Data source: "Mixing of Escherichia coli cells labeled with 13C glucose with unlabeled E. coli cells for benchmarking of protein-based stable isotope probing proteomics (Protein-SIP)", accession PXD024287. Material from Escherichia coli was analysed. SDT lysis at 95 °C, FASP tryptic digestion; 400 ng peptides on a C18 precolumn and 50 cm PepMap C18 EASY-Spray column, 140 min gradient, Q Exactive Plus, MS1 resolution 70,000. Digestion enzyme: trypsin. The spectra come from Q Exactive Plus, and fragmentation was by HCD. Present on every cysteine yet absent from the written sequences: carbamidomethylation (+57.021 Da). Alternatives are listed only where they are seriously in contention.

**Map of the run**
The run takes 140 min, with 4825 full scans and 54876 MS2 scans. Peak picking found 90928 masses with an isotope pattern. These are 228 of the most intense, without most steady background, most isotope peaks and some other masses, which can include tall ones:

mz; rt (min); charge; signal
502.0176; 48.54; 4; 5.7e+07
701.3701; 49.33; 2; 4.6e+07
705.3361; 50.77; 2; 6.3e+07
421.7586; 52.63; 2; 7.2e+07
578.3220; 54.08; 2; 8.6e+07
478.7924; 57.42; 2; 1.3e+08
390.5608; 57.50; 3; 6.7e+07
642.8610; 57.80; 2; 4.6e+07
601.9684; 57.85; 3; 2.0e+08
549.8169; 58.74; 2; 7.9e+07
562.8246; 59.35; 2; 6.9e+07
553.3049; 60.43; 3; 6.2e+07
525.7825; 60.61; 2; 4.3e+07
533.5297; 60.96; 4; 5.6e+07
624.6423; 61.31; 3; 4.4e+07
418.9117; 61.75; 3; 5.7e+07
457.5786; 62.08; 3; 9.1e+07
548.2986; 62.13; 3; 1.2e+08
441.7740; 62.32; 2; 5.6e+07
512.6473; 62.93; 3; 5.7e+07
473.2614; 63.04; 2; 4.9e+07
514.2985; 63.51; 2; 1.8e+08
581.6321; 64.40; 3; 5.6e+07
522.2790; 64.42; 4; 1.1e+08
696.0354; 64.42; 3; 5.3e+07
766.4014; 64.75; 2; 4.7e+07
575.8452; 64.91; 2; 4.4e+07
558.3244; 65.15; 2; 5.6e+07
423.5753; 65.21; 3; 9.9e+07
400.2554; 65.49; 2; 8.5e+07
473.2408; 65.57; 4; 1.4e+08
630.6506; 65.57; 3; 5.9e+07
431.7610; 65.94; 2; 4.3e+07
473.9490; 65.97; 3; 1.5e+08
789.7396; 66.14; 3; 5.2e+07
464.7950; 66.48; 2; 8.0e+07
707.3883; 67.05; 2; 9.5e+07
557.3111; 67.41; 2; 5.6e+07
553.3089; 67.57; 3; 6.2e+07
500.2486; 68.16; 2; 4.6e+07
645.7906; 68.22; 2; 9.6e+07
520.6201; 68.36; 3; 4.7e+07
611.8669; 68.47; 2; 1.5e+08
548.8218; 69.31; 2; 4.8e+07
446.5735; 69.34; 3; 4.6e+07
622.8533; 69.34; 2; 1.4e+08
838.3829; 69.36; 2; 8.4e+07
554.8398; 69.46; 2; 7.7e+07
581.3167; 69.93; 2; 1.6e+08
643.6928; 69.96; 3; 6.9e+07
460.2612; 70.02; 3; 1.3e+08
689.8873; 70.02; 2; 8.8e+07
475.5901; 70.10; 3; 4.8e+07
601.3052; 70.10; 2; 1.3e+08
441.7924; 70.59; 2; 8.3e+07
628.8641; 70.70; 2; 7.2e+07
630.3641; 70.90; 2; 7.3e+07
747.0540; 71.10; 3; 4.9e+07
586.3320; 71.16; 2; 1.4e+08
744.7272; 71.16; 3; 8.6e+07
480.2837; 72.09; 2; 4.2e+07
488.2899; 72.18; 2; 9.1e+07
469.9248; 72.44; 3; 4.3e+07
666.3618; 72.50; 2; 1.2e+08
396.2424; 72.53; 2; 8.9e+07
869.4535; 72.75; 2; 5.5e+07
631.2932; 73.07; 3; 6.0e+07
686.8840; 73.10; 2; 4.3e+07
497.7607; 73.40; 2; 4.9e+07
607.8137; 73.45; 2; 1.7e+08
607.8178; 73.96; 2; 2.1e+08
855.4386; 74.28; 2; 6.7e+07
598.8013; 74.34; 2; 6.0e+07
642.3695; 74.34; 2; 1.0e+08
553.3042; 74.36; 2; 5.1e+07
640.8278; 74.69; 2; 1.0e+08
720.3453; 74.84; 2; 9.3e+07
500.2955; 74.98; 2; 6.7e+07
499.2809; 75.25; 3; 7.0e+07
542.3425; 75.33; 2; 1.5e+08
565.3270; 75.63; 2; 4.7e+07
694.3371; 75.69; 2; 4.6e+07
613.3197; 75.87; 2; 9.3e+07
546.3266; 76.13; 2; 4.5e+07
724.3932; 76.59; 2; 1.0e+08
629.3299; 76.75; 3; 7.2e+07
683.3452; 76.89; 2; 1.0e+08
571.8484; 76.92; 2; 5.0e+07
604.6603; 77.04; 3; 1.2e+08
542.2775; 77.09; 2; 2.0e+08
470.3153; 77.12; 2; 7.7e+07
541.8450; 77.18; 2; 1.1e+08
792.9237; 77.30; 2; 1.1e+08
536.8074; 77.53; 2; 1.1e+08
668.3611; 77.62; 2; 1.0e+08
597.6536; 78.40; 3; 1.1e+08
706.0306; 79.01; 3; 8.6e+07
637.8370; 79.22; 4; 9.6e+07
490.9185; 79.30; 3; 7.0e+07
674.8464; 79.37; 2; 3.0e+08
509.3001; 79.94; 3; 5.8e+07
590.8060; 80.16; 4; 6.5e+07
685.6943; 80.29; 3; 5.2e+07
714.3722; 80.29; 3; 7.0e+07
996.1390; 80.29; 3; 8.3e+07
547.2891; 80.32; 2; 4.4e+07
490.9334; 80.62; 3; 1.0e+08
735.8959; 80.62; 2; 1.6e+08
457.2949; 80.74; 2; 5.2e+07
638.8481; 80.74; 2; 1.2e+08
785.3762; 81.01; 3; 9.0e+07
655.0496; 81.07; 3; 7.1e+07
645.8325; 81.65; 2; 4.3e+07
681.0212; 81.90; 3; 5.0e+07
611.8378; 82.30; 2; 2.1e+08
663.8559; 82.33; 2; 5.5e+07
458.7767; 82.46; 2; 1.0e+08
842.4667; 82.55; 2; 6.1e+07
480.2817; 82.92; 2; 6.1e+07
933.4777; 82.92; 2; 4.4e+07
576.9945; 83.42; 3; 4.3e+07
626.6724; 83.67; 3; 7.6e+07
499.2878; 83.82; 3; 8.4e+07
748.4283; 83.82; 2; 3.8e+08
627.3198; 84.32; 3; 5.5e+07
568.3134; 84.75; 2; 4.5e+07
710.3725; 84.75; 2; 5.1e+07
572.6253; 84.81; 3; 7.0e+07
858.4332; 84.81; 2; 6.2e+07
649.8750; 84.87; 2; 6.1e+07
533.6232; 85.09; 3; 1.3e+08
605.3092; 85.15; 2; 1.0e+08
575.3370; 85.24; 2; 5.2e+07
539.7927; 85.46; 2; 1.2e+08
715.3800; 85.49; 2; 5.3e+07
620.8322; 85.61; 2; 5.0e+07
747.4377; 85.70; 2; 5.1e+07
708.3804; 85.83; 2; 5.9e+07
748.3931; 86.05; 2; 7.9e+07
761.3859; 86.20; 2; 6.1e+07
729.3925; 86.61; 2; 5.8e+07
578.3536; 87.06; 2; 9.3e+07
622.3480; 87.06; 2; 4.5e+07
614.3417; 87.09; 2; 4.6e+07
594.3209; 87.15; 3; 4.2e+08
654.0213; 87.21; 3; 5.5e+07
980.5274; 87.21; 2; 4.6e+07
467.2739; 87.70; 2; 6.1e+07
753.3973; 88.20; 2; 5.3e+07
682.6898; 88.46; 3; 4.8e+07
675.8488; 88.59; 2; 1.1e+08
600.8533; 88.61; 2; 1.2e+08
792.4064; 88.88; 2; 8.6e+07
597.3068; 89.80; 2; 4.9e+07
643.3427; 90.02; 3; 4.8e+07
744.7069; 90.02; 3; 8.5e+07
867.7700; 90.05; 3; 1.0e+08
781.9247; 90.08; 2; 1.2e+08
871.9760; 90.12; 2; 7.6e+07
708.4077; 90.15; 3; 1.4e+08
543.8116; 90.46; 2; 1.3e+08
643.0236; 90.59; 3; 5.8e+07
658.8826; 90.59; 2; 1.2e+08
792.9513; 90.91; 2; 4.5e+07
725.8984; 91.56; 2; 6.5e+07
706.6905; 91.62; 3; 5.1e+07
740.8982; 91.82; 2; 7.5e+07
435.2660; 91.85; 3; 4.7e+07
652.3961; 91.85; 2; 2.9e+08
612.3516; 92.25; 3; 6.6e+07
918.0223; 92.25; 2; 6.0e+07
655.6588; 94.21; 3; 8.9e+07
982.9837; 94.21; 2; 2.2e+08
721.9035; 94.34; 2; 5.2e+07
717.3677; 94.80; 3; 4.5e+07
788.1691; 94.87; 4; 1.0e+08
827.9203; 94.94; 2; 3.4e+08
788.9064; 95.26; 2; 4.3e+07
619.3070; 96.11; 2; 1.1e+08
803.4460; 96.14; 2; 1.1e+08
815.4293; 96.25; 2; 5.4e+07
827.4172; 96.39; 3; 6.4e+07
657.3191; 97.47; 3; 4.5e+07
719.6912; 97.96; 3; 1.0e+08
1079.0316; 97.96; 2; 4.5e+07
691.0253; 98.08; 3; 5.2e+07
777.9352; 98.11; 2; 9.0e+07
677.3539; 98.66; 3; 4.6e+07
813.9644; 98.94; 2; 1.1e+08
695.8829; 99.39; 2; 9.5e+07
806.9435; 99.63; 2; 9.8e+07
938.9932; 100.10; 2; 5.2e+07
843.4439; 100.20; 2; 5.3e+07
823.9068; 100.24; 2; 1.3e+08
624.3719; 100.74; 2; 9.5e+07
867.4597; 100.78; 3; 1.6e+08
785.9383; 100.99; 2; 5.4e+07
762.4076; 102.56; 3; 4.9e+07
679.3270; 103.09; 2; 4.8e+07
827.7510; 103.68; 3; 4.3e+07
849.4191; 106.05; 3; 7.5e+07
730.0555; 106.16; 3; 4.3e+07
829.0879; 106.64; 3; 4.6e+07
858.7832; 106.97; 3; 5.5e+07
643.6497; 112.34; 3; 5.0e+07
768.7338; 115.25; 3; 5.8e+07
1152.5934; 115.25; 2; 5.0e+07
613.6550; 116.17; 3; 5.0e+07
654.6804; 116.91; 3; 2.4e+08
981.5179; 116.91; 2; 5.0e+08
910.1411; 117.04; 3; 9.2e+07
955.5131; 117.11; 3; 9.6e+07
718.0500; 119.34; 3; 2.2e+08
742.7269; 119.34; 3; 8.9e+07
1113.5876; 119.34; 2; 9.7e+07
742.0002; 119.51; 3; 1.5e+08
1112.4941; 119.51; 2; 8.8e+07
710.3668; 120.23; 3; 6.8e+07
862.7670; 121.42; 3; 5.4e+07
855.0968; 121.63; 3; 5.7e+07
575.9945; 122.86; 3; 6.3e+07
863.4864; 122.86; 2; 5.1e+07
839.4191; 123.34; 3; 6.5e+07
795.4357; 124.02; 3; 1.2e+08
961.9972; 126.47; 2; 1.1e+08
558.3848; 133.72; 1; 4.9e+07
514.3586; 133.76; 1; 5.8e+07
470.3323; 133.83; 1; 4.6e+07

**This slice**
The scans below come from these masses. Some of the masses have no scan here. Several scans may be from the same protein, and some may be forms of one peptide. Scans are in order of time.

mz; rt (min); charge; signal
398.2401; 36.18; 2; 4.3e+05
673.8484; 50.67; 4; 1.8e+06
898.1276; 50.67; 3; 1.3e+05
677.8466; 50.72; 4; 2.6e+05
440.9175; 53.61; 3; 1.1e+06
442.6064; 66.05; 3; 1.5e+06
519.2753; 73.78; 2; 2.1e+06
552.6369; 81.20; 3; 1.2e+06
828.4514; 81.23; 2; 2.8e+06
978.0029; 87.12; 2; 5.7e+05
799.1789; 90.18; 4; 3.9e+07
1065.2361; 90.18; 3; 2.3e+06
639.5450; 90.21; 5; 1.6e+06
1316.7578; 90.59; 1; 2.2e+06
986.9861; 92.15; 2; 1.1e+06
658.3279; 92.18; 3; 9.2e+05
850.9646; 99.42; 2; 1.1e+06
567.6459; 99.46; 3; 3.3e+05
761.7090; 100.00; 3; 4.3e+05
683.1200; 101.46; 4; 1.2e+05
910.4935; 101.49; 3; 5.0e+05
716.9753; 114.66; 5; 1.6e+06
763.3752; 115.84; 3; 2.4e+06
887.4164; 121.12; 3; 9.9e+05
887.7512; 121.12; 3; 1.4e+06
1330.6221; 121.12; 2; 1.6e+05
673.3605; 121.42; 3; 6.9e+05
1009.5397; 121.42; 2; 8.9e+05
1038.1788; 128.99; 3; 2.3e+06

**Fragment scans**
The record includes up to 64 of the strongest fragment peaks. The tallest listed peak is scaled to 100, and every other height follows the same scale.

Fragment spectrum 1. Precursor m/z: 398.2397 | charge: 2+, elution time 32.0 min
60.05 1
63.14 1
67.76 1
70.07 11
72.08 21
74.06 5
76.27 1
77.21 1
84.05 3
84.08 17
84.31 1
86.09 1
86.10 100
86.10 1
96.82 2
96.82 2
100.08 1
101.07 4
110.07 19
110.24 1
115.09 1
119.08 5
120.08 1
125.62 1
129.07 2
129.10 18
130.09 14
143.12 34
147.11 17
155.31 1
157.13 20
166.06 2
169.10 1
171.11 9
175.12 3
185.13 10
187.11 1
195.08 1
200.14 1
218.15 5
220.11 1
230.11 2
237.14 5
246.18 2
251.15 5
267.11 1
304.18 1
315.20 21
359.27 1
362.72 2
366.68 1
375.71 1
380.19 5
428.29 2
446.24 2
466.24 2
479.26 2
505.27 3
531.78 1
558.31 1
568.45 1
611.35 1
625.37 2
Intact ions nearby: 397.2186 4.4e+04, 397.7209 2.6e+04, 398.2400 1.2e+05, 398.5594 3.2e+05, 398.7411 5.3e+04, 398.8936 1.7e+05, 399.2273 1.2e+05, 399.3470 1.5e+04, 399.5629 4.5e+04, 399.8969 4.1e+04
Annotated peaks:
86.10	immonium L/I
143.12	a(2)
72.08	immonium V
110.07	immonium H
129.10	y(1)-H2O
147.11	y(1)
84.08	immonium K-NH3
130.09	y(1)-NH3
171.11	b(2)
251.15	internal HL
380.19	internal EHL
84.05	immonium E-H2O
625.37	y(5)
479.26	internal VEHL
362.72	y(6)++
246.18	y(2)
359.27	y(3)
304.18	y(5)-H2O++
267.11	internal EH
Top hit: AVEHLVK
Chance of being right: 45%
Could also be: another sequence or form 55%
Source protein: Phosphocarrier protein HPr (ptsH, P0AA06), if the peptide is right

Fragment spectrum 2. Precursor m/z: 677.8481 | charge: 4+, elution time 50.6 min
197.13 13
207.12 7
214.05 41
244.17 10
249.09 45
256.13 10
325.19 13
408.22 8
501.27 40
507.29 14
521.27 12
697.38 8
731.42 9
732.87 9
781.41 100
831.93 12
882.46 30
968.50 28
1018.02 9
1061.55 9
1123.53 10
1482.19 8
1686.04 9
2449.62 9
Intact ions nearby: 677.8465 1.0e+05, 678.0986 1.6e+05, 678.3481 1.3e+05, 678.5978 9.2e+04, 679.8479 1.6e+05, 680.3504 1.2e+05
Annotated peaks:
781.41	y(15)++
249.09	b(2)
501.27	y(4)
882.46	y(17)++
968.50	y(19)++
197.13	internal PV
325.19	internal PVQ
521.27	y(15)+++
831.93	y(16)++
732.87	y(14)++
1018.02	y(20)++
Top hit: TM[Oxidation]PVQTVTATTPSGSRPAVTAHPEQK
Chance of being right: 90%
Source protein: Protein TraV (traV, P41069)

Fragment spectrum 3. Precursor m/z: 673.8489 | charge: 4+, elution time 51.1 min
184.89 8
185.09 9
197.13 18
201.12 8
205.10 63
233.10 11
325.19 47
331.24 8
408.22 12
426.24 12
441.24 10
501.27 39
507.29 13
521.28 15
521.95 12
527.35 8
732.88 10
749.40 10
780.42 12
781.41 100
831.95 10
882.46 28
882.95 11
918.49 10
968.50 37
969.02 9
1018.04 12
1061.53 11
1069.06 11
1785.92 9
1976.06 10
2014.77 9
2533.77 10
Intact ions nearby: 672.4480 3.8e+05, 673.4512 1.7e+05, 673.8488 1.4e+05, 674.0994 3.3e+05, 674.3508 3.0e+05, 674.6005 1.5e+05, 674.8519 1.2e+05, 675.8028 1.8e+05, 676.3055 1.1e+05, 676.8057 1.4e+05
Against scan 2, this peptide measures about 16.00 Da lighter. Recurring here: that scan's y(4), y(14)++, y(15)++, y(15)+++, y(16)++, y(17)++, y(19)++ and y(20)++. Moved by the same mass: scan 2's b(2) to 233.10.
Annotated peaks:
781.41	y(15)++
205.10	a(2)
325.19	internal PVQ
501.27	y(4)
968.50	y(19)++
882.46	y(17)++
197.13	internal PV
521.28	y(15)+++
1018.04	y(20)++
426.24	internal PVQT
233.10	b(2)
831.95	y(16)++
732.88	y(14)++
185.09	internal PS
201.12	internal TV
Top hit: TMPVQTVTATTPSGSRPAVTAHPEQK
Chance of being right: 90%
Source protein: Protein TraV (traV, P41069)

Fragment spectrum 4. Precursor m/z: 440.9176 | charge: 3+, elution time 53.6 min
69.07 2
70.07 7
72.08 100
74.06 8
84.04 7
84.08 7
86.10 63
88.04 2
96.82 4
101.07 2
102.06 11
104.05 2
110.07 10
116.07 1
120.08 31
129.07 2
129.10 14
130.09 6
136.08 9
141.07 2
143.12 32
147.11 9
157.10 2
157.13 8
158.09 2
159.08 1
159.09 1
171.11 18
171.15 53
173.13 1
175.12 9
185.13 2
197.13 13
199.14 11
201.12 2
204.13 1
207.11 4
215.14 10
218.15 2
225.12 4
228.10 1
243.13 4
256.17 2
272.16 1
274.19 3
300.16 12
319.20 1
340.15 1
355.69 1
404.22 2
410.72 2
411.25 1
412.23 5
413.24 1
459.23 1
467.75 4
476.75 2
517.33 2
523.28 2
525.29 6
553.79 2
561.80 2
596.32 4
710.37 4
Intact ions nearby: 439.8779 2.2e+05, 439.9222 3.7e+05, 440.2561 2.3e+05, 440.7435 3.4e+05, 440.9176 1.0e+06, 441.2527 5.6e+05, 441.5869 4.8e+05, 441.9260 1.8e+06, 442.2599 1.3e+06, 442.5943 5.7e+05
Annotated peaks:
72.08	immonium V
86.10	immonium L/I
171.15	a(2)
143.12	internal GL-CO
171.11	internal GL
129.10	internal VG-CO
300.16	internal GLE
199.14	b(2)
102.06	immonium E
110.07	immonium H
215.14	internal LE-CO
175.12	y(1)
84.04	immonium E-H2O
525.29	y(4)
412.23	y(7)++
710.37	y(6)
596.32	y(5)
243.13	internal LE
225.12	internal LE-H2O
467.75	y(8)-H2O++
274.19	y(2)
561.80	y(10)++
476.75	y(8)++
157.10	internal VG
158.09	y(1)-NH3
256.17	b(3)
355.69	y(6)++
411.25	y(3)
413.24	internal GLEI
Top hit: VVGLEINANHVR
Chance of being right: 99%
Source protein: 1,4-dihydroxy-2-naphthoyl-CoA hydrolase (menI, P77781)

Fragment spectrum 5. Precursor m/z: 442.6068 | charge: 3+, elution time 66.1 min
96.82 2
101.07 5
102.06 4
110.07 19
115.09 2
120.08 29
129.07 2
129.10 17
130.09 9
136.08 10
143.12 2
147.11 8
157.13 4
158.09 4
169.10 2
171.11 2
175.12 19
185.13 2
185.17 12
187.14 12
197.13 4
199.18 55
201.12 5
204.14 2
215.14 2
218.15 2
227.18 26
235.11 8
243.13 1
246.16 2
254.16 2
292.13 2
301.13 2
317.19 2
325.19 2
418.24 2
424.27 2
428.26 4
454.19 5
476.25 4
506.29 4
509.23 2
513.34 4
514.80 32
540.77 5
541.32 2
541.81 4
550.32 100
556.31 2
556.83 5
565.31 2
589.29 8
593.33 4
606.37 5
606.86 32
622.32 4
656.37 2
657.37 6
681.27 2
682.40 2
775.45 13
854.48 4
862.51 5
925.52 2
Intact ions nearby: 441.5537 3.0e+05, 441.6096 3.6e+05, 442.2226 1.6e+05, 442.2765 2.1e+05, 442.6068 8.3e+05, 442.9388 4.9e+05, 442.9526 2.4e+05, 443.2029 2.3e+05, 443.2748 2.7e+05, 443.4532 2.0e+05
Annotated peaks:
550.32	y(10)++
199.18	a(2)
606.86	y(11)++
514.80	y(9)++
120.08	immonium F
227.18	b(2)
175.12	y(1)
775.45	y(7)
541.81	y(10)-NH3++
157.13	internal LA-CO
158.09	y(1)-NH3
506.29	y(9)-NH3++
254.16	internal PR
418.24	y(4)
541.32	y(10)-H2O++
317.19	y(3)
169.10	internal AP
246.16	y(2)
185.13	internal LA
565.31	y(5)
Top hit: LLAPRPLFTAAR
Chance of being right: 99%
Source protein: Protein TraV (traV, P41069)

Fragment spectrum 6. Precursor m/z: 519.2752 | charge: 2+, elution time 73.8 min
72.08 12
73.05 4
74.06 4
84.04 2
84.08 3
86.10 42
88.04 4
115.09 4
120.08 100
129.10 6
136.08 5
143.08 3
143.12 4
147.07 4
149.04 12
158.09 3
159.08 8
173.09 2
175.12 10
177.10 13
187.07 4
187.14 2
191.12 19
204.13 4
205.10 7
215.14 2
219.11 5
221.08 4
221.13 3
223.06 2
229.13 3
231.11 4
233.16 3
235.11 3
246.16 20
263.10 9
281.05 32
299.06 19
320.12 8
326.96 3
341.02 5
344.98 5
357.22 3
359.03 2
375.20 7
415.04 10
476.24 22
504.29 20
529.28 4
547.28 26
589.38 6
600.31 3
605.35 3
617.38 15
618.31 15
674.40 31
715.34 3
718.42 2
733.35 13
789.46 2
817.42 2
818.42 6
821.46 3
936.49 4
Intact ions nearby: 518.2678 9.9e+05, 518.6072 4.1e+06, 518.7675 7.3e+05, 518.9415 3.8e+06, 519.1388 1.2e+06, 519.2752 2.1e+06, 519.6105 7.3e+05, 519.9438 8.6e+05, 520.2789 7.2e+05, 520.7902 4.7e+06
Annotated peaks: none
Top hit: unassigned
Some peaks fit a peptide that may have been co-isolated: RVTFLGFDAATEAR [z=3] - y(1) 175.12, y(2) 246.16, b(3) 357.22, y(3) 375.20, y(4) 476.24, b(4) 504.29, y(5) 547.28, b(5) 617.38, b(6) 674.40, y(7) 733.35, b(8) 936.49

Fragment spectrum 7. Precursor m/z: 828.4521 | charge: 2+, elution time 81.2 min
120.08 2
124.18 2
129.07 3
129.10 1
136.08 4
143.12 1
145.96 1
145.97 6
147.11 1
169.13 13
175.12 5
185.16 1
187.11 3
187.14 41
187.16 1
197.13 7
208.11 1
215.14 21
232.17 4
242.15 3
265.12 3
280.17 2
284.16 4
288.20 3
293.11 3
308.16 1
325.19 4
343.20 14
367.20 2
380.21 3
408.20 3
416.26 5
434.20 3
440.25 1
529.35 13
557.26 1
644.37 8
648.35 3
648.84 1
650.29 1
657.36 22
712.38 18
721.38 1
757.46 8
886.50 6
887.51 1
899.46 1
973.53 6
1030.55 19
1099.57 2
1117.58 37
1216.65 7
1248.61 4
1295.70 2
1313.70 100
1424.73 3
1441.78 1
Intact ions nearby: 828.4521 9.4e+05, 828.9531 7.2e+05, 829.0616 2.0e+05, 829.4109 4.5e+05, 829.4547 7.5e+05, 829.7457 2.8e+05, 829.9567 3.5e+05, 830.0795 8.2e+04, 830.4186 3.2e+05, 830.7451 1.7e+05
Annotated peaks:
1313.70	y(12)
187.14	a(2)
1117.58	y(10)
657.36	y(12)++
215.14	b(2)
1030.55	y(9)
712.38	y(13)-H2O++
343.20	b(3)
529.35	y(4)
644.37	y(5)
757.46	y(6)
197.13	b(2)-H2O
1216.65	y(11)
886.50	y(7)
973.53	y(8)
175.12	y(1)
416.26	y(3)
325.19	b(3)-H2O
284.16	internal PVS
288.20	y(2)
242.15	internal LQ
648.35	y(12)-H2O++
1424.73	y(13)-NH3
187.11	internal VS
1099.57	y(10)-H2O
1295.70	y(12)-H2O
721.38	y(13)++
440.25	b(4)
648.84	y(12)-NH3++
557.26	internal PVSGSE
Top hit: TLQPVSGSEIDLQLR
Chance of being right: 99%
Source protein: Bifunctional aspartokinase/homoserine dehydrogenase 2 (metL, P00562)

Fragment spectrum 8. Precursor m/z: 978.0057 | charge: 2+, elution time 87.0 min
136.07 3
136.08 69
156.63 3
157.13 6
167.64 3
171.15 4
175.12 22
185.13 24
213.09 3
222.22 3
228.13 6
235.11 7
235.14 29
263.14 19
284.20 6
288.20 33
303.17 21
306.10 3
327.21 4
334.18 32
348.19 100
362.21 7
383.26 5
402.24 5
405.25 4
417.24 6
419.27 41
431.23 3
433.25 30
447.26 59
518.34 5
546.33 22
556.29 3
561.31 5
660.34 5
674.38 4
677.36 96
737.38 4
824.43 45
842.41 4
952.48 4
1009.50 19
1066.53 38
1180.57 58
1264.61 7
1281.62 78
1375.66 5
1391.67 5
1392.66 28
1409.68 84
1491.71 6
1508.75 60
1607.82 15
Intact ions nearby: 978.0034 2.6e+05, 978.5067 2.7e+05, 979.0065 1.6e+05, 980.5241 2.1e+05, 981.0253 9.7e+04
Annotated peaks:
348.19	b(3)
677.36	y(5)
1409.68	y(12)
1281.62	y(11)
136.08	immonium Y
1508.75	y(13)
447.26	b(4)
1180.57	y(10)
824.43	y(6)
419.27	a(4)
1066.53	y(9)
288.20	y(2)
334.18	internal AYV
433.25	internal AYVV
235.14	internal YV-CO
1392.66	y(12)-NH3
185.13	b(2)
546.33	b(5)
175.12	y(1)
1009.50	y(8)
263.14	internal YV
1607.82	y(14)
235.11	internal AY
362.21	internal YVV
417.24	y(3)
1491.71	y(13)-NH3
157.13	a(2)
228.13	internal VQ
1391.67	y(12)-H2O
518.34	a(5)
660.34	y(5)-NH3
327.21	internal VVQ
952.48	y(7)
674.38	b(6)
Top hit: IAYVVQTNGGQFPYELR
Chance of being right: 99%
Source protein: Tol-Pal system protein TolB (tolB, P0A857)

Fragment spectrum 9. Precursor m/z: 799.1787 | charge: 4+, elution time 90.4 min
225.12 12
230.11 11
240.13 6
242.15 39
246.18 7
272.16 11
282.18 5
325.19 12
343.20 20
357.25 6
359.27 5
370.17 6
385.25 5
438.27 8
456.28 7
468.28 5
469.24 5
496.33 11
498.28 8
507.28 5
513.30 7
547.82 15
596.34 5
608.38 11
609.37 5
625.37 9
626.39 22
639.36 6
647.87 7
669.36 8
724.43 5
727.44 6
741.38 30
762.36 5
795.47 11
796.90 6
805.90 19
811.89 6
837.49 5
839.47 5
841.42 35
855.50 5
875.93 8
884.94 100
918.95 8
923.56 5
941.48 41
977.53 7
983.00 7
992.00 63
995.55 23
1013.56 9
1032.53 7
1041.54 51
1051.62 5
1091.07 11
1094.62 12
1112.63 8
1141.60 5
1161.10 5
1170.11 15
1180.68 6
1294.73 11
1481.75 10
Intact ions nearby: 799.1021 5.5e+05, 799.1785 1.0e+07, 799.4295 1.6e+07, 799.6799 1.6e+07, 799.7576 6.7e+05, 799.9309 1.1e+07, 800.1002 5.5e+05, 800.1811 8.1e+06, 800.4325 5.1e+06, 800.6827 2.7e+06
Annotated peaks:
884.94	y(16)++
992.00	y(18)++
1041.54	y(19)++
941.48	y(17)++
242.15	b(2)
841.42	y(15)++
741.38	y(13)++
995.55	b(10)-H2O
626.39	b(6)
343.20	b(3)
805.90	y(14)++
1170.11	y(22)++
1094.62	b(11)-H2O
325.19	b(3)-H2O
225.12	b(2)-NH3
795.47	y(7)
608.38	b(6)-H2O
230.11	internal QT
1294.73	b(13)-H2O
272.16	internal TLG
496.33	y(4)
1091.07	y(20)++
1481.75	y(13)
625.37	y(5)
1013.56	b(10)
875.93	y(16)-H2O++
438.27	b(4)-H2O
1112.63	b(11)
246.18	y(2)
983.00	y(18)-H2O++
456.28	b(4)
1032.53	y(19)-H2O++
513.30	b(5)
1180.68	y(10)
727.44	b(7)
796.90	y(14)-H2O++
724.43	y(6)
923.56	y(8)
1051.62	y(9)
837.49	b(8)-H2O
385.25	internal TLGL
855.50	b(8)
1141.60	y(21)++
359.27	y(3)
1161.10	y(22)-H2O++
Top hit: LQTLGLTQGTVVTISAEGEDEQKAVEHLVK
Chance of being right: 99%
Source protein: Phosphocarrier protein HPr (ptsH, P0AA06)

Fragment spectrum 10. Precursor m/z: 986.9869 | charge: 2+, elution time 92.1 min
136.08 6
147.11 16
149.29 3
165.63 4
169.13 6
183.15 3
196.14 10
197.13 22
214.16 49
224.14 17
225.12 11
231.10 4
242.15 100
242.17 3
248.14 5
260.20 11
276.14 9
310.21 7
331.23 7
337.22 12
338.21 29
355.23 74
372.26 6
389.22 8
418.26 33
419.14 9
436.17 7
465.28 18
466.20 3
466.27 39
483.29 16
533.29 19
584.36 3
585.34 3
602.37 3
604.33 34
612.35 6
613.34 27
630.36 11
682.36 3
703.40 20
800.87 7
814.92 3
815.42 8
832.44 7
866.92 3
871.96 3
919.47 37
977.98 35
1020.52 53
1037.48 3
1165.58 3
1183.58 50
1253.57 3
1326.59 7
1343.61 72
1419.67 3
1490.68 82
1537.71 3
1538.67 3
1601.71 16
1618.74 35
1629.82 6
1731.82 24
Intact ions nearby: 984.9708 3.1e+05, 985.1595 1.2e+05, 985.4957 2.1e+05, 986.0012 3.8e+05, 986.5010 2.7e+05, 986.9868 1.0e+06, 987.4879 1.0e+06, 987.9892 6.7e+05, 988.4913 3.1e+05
Annotated peaks:
242.15	b(2)
1490.68	y(13)
355.23	b(3)
1343.61	y(12)
1020.52	y(10)
1183.58	y(11)
214.16	a(2)
466.27	b(4)-NH3
919.47	y(9)
1618.74	y(14)
977.98	p-H2O++
604.33	y(6)
418.26	y(4)
338.21	b(3)-NH3
613.34	b(5)-NH3
1731.82	y(15)
703.40	y(7)
533.29	y(5)
465.28	b(4)-H2O
224.14	b(2)-H2O
1601.71	y(14)-NH3
483.29	b(4)
147.11	y(1)
337.22	b(3)-H2O
225.12	b(2)-NH3
630.36	b(5)
260.20	y(2)
276.14	internal QF
389.22	internal LQF
815.42	y(8)-NH3
1326.59	y(12)-NH3
832.44	y(8)
800.87	y(14)-H2O++
331.23	y(3)
436.17	internal QFC
136.08	immonium Y
612.35	b(5)-H2O
248.14	internal QF-CO
1165.58	y(11)-H2O
602.37	a(5)
1037.48	b(8)-NH3
1537.71	b(13)-H2O
Top hit: QLLQFCYTSEVADSALK
Chance of being right: 99%
Source protein: Bifunctional aspartokinase/homoserine dehydrogenase 2 (metL, P00562)

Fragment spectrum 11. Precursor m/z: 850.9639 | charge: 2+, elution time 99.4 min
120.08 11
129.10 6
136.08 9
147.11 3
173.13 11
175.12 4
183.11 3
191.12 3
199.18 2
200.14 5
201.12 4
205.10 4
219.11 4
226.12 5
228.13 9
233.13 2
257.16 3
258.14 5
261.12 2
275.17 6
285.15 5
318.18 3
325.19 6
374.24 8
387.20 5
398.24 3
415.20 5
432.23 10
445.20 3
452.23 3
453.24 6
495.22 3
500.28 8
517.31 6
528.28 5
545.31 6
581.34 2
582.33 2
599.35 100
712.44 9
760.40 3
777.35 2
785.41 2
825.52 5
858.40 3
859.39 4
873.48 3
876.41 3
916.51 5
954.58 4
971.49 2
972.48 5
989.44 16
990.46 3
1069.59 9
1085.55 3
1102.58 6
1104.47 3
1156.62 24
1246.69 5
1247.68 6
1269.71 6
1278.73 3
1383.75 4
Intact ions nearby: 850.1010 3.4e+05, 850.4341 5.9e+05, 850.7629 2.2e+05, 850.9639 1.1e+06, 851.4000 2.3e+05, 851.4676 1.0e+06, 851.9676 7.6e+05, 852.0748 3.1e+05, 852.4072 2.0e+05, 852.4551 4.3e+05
Annotated peaks:
599.35	y(5)
1156.62	y(10)
120.08	immonium F
173.13	internal LS-CO
432.23	b(4)
712.44	y(6)
1069.59	y(9)
228.13	internal LN
374.24	y(3)
325.19	internal PQV
275.17	y(2)
545.31	b(5)
129.10	y(1)-H2O
517.31	a(5)
1102.58	b(10)
1269.71	y(11)
972.48	b(9)-NH3
285.15	internal GLN
415.20	b(4)-NH3
528.28	b(5)-NH3
825.52	y(7)
258.14	y(2)-NH3
226.12	internal PQ
200.14	internal LN-CO
859.39	b(8)-NH3
205.10	b(2)
1383.75	y(12)
201.12	internal LS
147.11	y(1)
257.16	y(2)-H2O
445.20	internal LSDE
318.18	b(3)
876.41	b(8)
183.11	internal LS-H2O
1085.55	b(10)-NH3
858.40	b(8)-H2O
398.24	internal GLNL
582.33	y(5)-NH3
971.49	b(9)-H2O
Top hit: FGLNLSDELIPQVQK
Chance of being right: 99%
Source protein: 5-amino-6-(5-phospho-D-ribitylamino)uracil phosphatase YbjI (ybjI, P75809)

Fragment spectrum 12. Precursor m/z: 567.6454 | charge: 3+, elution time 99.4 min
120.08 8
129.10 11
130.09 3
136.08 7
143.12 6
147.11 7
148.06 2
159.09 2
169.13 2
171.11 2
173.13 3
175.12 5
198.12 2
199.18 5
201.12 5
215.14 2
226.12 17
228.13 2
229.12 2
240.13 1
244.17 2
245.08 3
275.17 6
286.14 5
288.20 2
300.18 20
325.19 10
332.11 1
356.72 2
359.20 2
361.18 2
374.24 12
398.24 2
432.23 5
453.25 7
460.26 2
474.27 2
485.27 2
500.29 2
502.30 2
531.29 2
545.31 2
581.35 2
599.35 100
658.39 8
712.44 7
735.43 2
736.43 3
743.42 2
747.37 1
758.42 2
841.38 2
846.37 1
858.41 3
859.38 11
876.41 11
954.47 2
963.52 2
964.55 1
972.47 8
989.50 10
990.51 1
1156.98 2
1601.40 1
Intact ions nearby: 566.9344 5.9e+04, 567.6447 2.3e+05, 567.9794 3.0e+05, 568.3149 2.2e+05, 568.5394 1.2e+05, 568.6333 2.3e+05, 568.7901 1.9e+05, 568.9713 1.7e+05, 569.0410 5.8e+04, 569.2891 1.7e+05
The same neutral mass as scan 11, in a different charge state and at about the same time. The peaks in common include that scan's b(4), b(5), b(8), y(1), y(2), y(3), y(5) and y(6).
Annotated peaks:
599.35	y(5)
300.18	y(5)++
226.12	internal PQ
374.24	y(3)
859.38	b(8)-NH3
129.10	y(1)-H2O
876.41	b(8)
325.19	internal PQV
989.50	b(9)
120.08	immonium F
972.47	b(9)-NH3
453.25	internal PQVQ
147.11	y(1)
712.44	y(6)
143.12	internal GL-CO
275.17	y(2)
432.23	b(4)
201.12	internal LS
858.41	b(8)-H2O
245.08	internal DE
130.09	y(1)-NH3
173.13	internal LS-CO
171.11	internal GL
545.31	b(5)
485.27	y(4)-NH3
502.30	y(4)
356.72	y(6)++
228.13	internal LN
398.24	internal GLNL
198.12	internal PQ-CO
332.11	internal SDE
747.37	b(7)
Top hit: FGLNLSDELIPQVQK
Chance of being right: 99%
Source protein: 5-amino-6-(5-phospho-D-ribitylamino)uracil phosphatase YbjI (ybjI, P75809)
Another precursor seems to contribute: FVESVDVAVNLGIDAR [z=3] - y(1) 175.12, y(3) 361.18, y(4) 474.27, y(5) 531.29, y(7) 758.42

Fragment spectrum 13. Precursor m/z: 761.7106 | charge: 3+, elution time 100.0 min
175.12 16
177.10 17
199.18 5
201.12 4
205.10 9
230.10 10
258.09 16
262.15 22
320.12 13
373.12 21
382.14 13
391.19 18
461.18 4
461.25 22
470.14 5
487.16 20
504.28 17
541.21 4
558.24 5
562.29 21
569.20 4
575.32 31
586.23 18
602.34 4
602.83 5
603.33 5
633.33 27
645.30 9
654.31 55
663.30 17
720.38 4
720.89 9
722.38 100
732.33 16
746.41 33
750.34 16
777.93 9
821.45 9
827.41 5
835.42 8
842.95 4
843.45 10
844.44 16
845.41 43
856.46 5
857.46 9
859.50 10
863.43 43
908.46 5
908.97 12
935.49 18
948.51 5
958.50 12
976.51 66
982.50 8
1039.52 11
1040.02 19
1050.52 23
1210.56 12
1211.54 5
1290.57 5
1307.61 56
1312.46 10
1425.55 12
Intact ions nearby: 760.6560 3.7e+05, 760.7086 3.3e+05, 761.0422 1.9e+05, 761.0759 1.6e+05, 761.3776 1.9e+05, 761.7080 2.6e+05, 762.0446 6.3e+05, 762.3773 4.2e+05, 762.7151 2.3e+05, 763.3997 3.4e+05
Annotated peaks:
722.38	y(6)
976.51	b(9)
1307.61	y(11)
654.31	y(11)++
863.43	b(8)
845.41	b(8)-H2O
575.32	y(5)
1050.52	y(9)
262.15	y(2)
373.12	internal PCD
487.16	internal PCDN
391.19	y(3)
935.49	y(8)
586.23	internal PCDNV
504.28	y(4)
663.30	b(6)
732.33	b(7)-H2O
175.12	y(1)
750.34	b(7)
258.09	internal PC
382.14	b(3)
958.50	b(9)-H2O
1210.56	y(10)
230.10	internal PC-CO
645.30	b(6)-H2O
821.45	y(7)
1290.57	y(11)-NH3
948.51	a(9)
461.18	b(4)-H2O
201.12	internal SL
Top hit: EDHPLASLLPCDNVFAIESR
Chance of being right: 99%
Source protein: Bifunctional aspartokinase/homoserine dehydrogenase 2 (metL, P00562)

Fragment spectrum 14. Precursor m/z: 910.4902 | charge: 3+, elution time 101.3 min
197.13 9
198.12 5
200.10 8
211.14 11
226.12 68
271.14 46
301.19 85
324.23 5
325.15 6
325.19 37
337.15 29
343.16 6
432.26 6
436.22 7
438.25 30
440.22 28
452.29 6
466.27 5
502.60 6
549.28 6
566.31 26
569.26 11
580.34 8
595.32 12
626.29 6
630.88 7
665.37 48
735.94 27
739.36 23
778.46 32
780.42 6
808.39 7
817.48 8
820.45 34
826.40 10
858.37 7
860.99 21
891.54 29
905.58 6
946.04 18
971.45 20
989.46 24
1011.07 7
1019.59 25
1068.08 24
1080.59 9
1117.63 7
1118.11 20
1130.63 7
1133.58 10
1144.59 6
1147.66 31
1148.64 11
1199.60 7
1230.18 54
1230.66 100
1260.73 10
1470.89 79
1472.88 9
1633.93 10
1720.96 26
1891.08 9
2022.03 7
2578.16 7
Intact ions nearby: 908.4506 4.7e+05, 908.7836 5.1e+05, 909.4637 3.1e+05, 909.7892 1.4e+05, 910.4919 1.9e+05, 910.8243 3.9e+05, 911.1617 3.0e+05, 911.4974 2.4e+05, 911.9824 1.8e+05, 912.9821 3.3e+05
Annotated peaks:
301.19	y(3)
1470.89	y(13)
226.12	internal QP
1230.18	y(22)++
665.37	y(6)
271.14	b(3)
325.19	internal PQV
820.45	y(22)+++
778.46	y(7)
1147.66	y(10)
438.25	y(4)
891.54	y(8)
440.22	internal PQVD
735.94	y(13)++
566.31	y(5)
1720.96	y(15)
1019.59	y(9)
1068.08	y(19)++
860.99	y(15)++
946.04	y(17)++
595.32	b(6)
569.26	internal PQVDE
211.14	internal PL
1633.93	y(14)
1260.73	y(11)
1891.08	y(17)
200.10	internal AQ
817.48	y(14)++
580.34	internal PLLQQ
1130.63	y(10)-NH3
1117.63	y(20)++
630.88	y(11)++
549.28	y(5)-NH3
452.29	internal PLLQ
343.16	internal QVD
324.23	internal PLL
198.12	internal QP-CO
Top hit: AAQPQVDEGLSYPLLQQLLVQHPGK
Chance of being right: 99%
Source protein: Bifunctional aspartokinase/homoserine dehydrogenase 2 (metL, P00562)

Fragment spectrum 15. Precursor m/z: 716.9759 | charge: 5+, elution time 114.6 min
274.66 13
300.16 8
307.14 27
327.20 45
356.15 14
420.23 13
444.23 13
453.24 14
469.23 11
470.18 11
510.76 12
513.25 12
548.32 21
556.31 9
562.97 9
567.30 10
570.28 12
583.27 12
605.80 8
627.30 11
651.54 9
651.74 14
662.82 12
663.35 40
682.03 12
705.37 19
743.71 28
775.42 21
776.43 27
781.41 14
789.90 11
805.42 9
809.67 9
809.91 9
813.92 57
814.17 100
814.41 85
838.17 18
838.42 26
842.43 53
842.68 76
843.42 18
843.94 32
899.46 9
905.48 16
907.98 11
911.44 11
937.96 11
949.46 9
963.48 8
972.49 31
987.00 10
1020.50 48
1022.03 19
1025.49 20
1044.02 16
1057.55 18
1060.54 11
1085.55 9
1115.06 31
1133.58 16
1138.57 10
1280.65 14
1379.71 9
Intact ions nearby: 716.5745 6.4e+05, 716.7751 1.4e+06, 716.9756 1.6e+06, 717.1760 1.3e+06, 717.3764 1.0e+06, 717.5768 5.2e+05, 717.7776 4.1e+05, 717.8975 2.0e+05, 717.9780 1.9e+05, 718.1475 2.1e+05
Annotated peaks: none
Top hit: unknown

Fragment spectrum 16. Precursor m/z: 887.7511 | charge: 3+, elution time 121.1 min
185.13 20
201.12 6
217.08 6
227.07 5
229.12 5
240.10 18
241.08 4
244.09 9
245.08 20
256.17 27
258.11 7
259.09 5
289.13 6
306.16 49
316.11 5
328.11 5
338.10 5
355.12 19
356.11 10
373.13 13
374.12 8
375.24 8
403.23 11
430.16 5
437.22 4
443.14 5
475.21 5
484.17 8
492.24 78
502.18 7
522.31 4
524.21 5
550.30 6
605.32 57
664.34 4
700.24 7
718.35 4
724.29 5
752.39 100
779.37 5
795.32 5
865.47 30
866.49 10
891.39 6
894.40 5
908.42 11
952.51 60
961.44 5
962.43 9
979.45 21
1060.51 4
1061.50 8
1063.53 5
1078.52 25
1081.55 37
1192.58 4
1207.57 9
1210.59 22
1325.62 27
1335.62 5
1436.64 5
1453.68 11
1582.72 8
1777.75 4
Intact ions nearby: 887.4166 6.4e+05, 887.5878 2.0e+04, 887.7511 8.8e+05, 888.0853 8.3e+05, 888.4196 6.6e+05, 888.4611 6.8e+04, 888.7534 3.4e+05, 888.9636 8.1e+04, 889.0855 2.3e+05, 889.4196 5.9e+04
Annotated peaks:
752.39	y(5)
492.24	y(3)
952.51	y(7)
605.32	y(4)
306.16	y(2)
1081.55	y(8)
865.47	y(6)
256.17	b(3)
1325.62	y(10)
1078.52	b(10)
1210.59	y(9)
979.45	b(9)
245.08	internal DE
185.13	b(2)
355.12	internal EQD-H2O
240.10	internal EQ-H2O
373.13	internal EQD
908.42	b(8)
403.23	b(4)
1453.68	y(11)
356.11	internal DEE-H2O
962.43	b(9)-NH3
244.09	internal QD
1207.57	b(11)
375.24	a(4)
1061.50	b(10)-NH3
1582.72	y(12)
374.12	internal DEE
502.18	internal EQDE
258.11	internal EQ
217.08	internal ES
891.39	b(8)-NH3
550.30	b(5)
289.13	y(2)-NH3
201.12	internal SL
259.09	internal EE
229.12	internal VE
1335.62	b(12)
779.37	b(7)
475.21	y(3)-NH3
961.44	b(9)-H2O
1063.53	y(8)-H2O
316.11	internal DEA
524.21	internal FFND
227.07	internal DE-H2O
430.16	internal NDEA
1777.75	b(16)-H2O
1060.51	b(10)-H2O
241.08	internal EE-H2O
664.34	b(6)
522.31	a(5)
1192.58	y(9)-H2O
Top hit: ALAFFNDEAVEQDEESLFLWMR as its M+1 isotope
Chance of being right: 99%
Source protein: Bifunctional aspartokinase/homoserine dehydrogenase 2 (metL, P00562)

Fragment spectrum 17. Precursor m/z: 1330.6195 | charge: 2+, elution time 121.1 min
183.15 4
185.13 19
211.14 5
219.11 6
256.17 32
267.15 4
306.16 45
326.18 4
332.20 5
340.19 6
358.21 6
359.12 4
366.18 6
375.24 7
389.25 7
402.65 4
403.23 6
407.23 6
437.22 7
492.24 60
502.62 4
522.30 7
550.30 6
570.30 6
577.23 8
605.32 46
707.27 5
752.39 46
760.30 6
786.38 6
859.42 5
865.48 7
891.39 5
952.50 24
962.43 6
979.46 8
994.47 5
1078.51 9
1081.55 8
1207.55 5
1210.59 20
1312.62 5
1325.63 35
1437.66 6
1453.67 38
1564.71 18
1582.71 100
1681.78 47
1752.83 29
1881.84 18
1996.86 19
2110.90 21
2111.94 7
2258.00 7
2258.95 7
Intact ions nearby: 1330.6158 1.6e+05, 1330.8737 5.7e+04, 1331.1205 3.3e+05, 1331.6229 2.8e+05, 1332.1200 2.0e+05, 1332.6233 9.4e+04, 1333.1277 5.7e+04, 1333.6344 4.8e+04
Annotated peaks:
1582.71	y(12)
492.24	y(3)
1681.78	y(13)
752.39	y(5)
605.32	y(4)
306.16	y(2)
1453.67	y(11)
1325.63	y(10)
256.17	b(3)
1752.83	y(14)
952.50	y(7)
2110.90	y(17)
1210.59	y(9)
185.13	b(2)
1564.71	y(12)-H2O
1881.84	y(15)
1078.51	b(10)
1081.55	y(8)
979.46	b(9)
375.24	a(4)
865.48	y(6)
2258.00	y(18)
522.30	a(5)
962.43	b(9)-NH3
550.30	b(5)
219.11	internal AF
366.18	internal AFF
403.23	b(4)
1207.55	b(11)
891.39	b(8)-NH3
332.20	internal LAF
Top hit: ALAFFNDEAVEQDEESLFLWMR
Chance of being right: 99%
Source protein: Bifunctional aspartokinase/homoserine dehydrogenase 2 (metL, P00562)

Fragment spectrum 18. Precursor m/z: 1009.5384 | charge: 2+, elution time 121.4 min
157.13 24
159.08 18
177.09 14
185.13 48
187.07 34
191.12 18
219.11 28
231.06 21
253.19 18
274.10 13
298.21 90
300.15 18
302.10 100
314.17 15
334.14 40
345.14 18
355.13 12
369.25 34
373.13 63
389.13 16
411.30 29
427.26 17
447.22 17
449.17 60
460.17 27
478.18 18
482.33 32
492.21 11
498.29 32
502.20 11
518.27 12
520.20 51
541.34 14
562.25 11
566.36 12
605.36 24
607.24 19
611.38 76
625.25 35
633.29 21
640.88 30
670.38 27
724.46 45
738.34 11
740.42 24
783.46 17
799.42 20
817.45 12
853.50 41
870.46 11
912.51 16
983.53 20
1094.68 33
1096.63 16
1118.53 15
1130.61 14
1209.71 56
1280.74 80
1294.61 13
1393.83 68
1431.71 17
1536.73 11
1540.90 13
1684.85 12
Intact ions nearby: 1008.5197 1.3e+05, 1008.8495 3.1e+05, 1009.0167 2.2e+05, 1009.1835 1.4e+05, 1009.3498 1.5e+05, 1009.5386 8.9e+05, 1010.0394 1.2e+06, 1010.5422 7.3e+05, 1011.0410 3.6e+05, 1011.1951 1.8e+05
Annotated peaks:
302.10	internal ADD
298.21	b(3)
1280.74	b(12)
611.38	b(6)
1393.83	b(13)
373.13	internal ADDA
449.17	internal FADD
1209.71	b(11)
185.13	b(2)
724.46	b(7)
853.50	b(8)
334.14	internal FAD
625.25	y(6)
187.07	internal DA
1094.68	b(10)
482.33	b(5)
640.88	b(12)++
411.30	b(4)
219.11	internal FA
460.17	y(5)-H2O
157.13	a(2)
605.36	b(11)++
231.06	internal DD
607.24	y(6)-H2O
300.15	internal LDA
191.12	internal FA-CO
478.18	y(5)
159.08	y(2)-H2O
447.22	internal DALF
427.26	internal ILAE
389.13	y(4)-H2O
314.17	internal LAE
177.09	y(2)
274.10	y(3)-H2O
1540.90	b(14)
1294.61	y(12)
1536.73	y(14)
Top hit: ALILAELEKLDALFADDAS
Chance of being right: 99%
Source protein: Uncharacterized protein YqcC (yqcC, Q46919)

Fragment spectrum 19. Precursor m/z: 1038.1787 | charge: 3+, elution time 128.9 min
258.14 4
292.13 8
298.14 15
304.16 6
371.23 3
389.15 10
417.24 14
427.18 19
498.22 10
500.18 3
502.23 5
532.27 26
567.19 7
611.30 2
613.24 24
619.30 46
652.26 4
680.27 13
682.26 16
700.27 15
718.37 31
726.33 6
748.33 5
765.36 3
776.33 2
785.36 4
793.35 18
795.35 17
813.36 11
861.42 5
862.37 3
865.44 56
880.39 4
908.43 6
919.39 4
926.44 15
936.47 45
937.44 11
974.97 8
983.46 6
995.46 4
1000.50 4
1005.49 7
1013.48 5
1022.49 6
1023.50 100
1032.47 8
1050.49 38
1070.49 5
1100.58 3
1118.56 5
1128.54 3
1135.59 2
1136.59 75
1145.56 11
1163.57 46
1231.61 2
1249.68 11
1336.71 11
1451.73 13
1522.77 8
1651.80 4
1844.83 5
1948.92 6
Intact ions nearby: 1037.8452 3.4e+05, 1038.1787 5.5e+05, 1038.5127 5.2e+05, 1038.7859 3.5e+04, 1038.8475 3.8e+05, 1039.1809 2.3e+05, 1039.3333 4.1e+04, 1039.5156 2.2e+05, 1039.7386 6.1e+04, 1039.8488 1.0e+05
Annotated peaks:
1023.50	y(9)
1136.59	y(10)
865.44	y(7)
1163.57	b(10)
619.30	y(5)
936.47	y(8)
1050.49	b(9)
718.37	y(6)
532.27	y(4)
613.24	internal PAEEAD
427.18	internal PAEE
793.35	b(6)
298.14	internal PAE
926.44	y(17)++
417.24	y(3)
680.27	b(5)
1451.73	y(13)
1336.71	y(12)
1145.56	b(10)-H2O
1249.68	y(11)
498.22	internal PAEEA
389.15	internal CDL
1032.47	b(9)-H2O
1522.77	y(14)
292.13	b(2)
974.97	y(18)++
567.19	b(4)
1005.49	y(9)-H2O
1022.49	a(9)
304.16	y(2)
502.23	internal CDLI
1844.83	b(17)-H2O
919.39	b(8)-H2O
880.39	b(7)
1651.80	y(15)
258.14	internal ISG
862.37	b(7)-H2O
765.36	a(6)
371.23	internal LISG
776.33	b(6)-NH3
Top hit: YQCDLISGLLPAEEADSLISAFVSDLER as its M+1 isotope
Chance of being right: 99%
Source protein: Bifunctional aspartokinase/homoserine dehydrogenase 2 (metL, P00562)

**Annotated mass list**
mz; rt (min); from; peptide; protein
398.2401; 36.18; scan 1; AVEHLVK (only a guess); ptsH, if the peptide is right
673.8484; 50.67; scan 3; TMPVQTVTATTPSGSRPAVTAHPEQK; traV
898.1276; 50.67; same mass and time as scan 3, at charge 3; TMPVQTVTATTPSGSRPAVTAHPEQK; traV
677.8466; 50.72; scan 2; TM[Oxidation]PVQTVTATTPSGSRPAVTAHPEQK; traV
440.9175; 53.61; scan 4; VVGLEINANHVR; menI
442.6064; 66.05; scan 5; LLAPRPLFTAAR; traV
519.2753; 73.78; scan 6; no label; -
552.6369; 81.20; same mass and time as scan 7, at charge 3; TLQPVSGSEIDLQLR; metL
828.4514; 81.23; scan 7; TLQPVSGSEIDLQLR; metL
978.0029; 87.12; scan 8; IAYVVQTNGGQFPYELR; tolB
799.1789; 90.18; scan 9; LQTLGLTQGTVVTISAEGEDEQKAVEHLVK; ptsH
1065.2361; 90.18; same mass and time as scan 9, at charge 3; LQTLGLTQGTVVTISAEGEDEQKAVEHLVK; ptsH
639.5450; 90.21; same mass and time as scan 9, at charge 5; LQTLGLTQGTVVTISAEGEDEQKAVEHLVK; ptsH
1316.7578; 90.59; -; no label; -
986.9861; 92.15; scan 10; QLLQFCYTSEVADSALK; metL
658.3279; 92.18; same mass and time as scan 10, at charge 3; QLLQFCYTSEVADSALK; metL
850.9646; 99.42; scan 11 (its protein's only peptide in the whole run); FGLNLSDELIPQVQK; ybjI (rests on one peptide)
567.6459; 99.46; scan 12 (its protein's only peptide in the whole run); FGLNLSDELIPQVQK; ybjI (rests on one peptide)
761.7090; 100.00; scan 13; EDHPLASLLPCDNVFAIESR; metL
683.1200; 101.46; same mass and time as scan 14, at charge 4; AAQPQVDEGLSYPLLQQLLVQHPGK; metL
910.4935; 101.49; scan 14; AAQPQVDEGLSYPLLQQLLVQHPGK; metL
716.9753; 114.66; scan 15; no label; -
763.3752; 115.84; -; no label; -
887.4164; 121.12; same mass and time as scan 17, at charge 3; ALAFFNDEAVEQDEESLFLWMR; metL
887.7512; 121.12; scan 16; ALAFFNDEAVEQDEESLFLWMR as its M+1 isotope; metL
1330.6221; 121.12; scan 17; ALAFFNDEAVEQDEESLFLWMR; metL
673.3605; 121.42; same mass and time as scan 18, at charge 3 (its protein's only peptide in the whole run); ALILAELEKLDALFADDAS; yqcC (rests on one peptide)
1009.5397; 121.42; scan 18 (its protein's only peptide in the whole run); ALILAELEKLDALFADDAS; yqcC (rests on one peptide)
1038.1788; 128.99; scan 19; YQCDLISGLLPAEEADSLISAFVSDLER as its M+1 isotope; metL

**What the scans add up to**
- Scans 2, 3 and 5: 2 peptides of Protein TraV (traV, P41069). These scans cover residues 72-109 of its 171 residues.
- Scans 7, 10, 13, 14, 16, 17 and 19: 6 peptides of Bifunctional aspartokinase/homoserine dehydrogenase 2 (metL, P00562). These scans cover residues 81-108, 162-186, 272-286, 358-374, 515-536 and 757-776 of its 810 residues.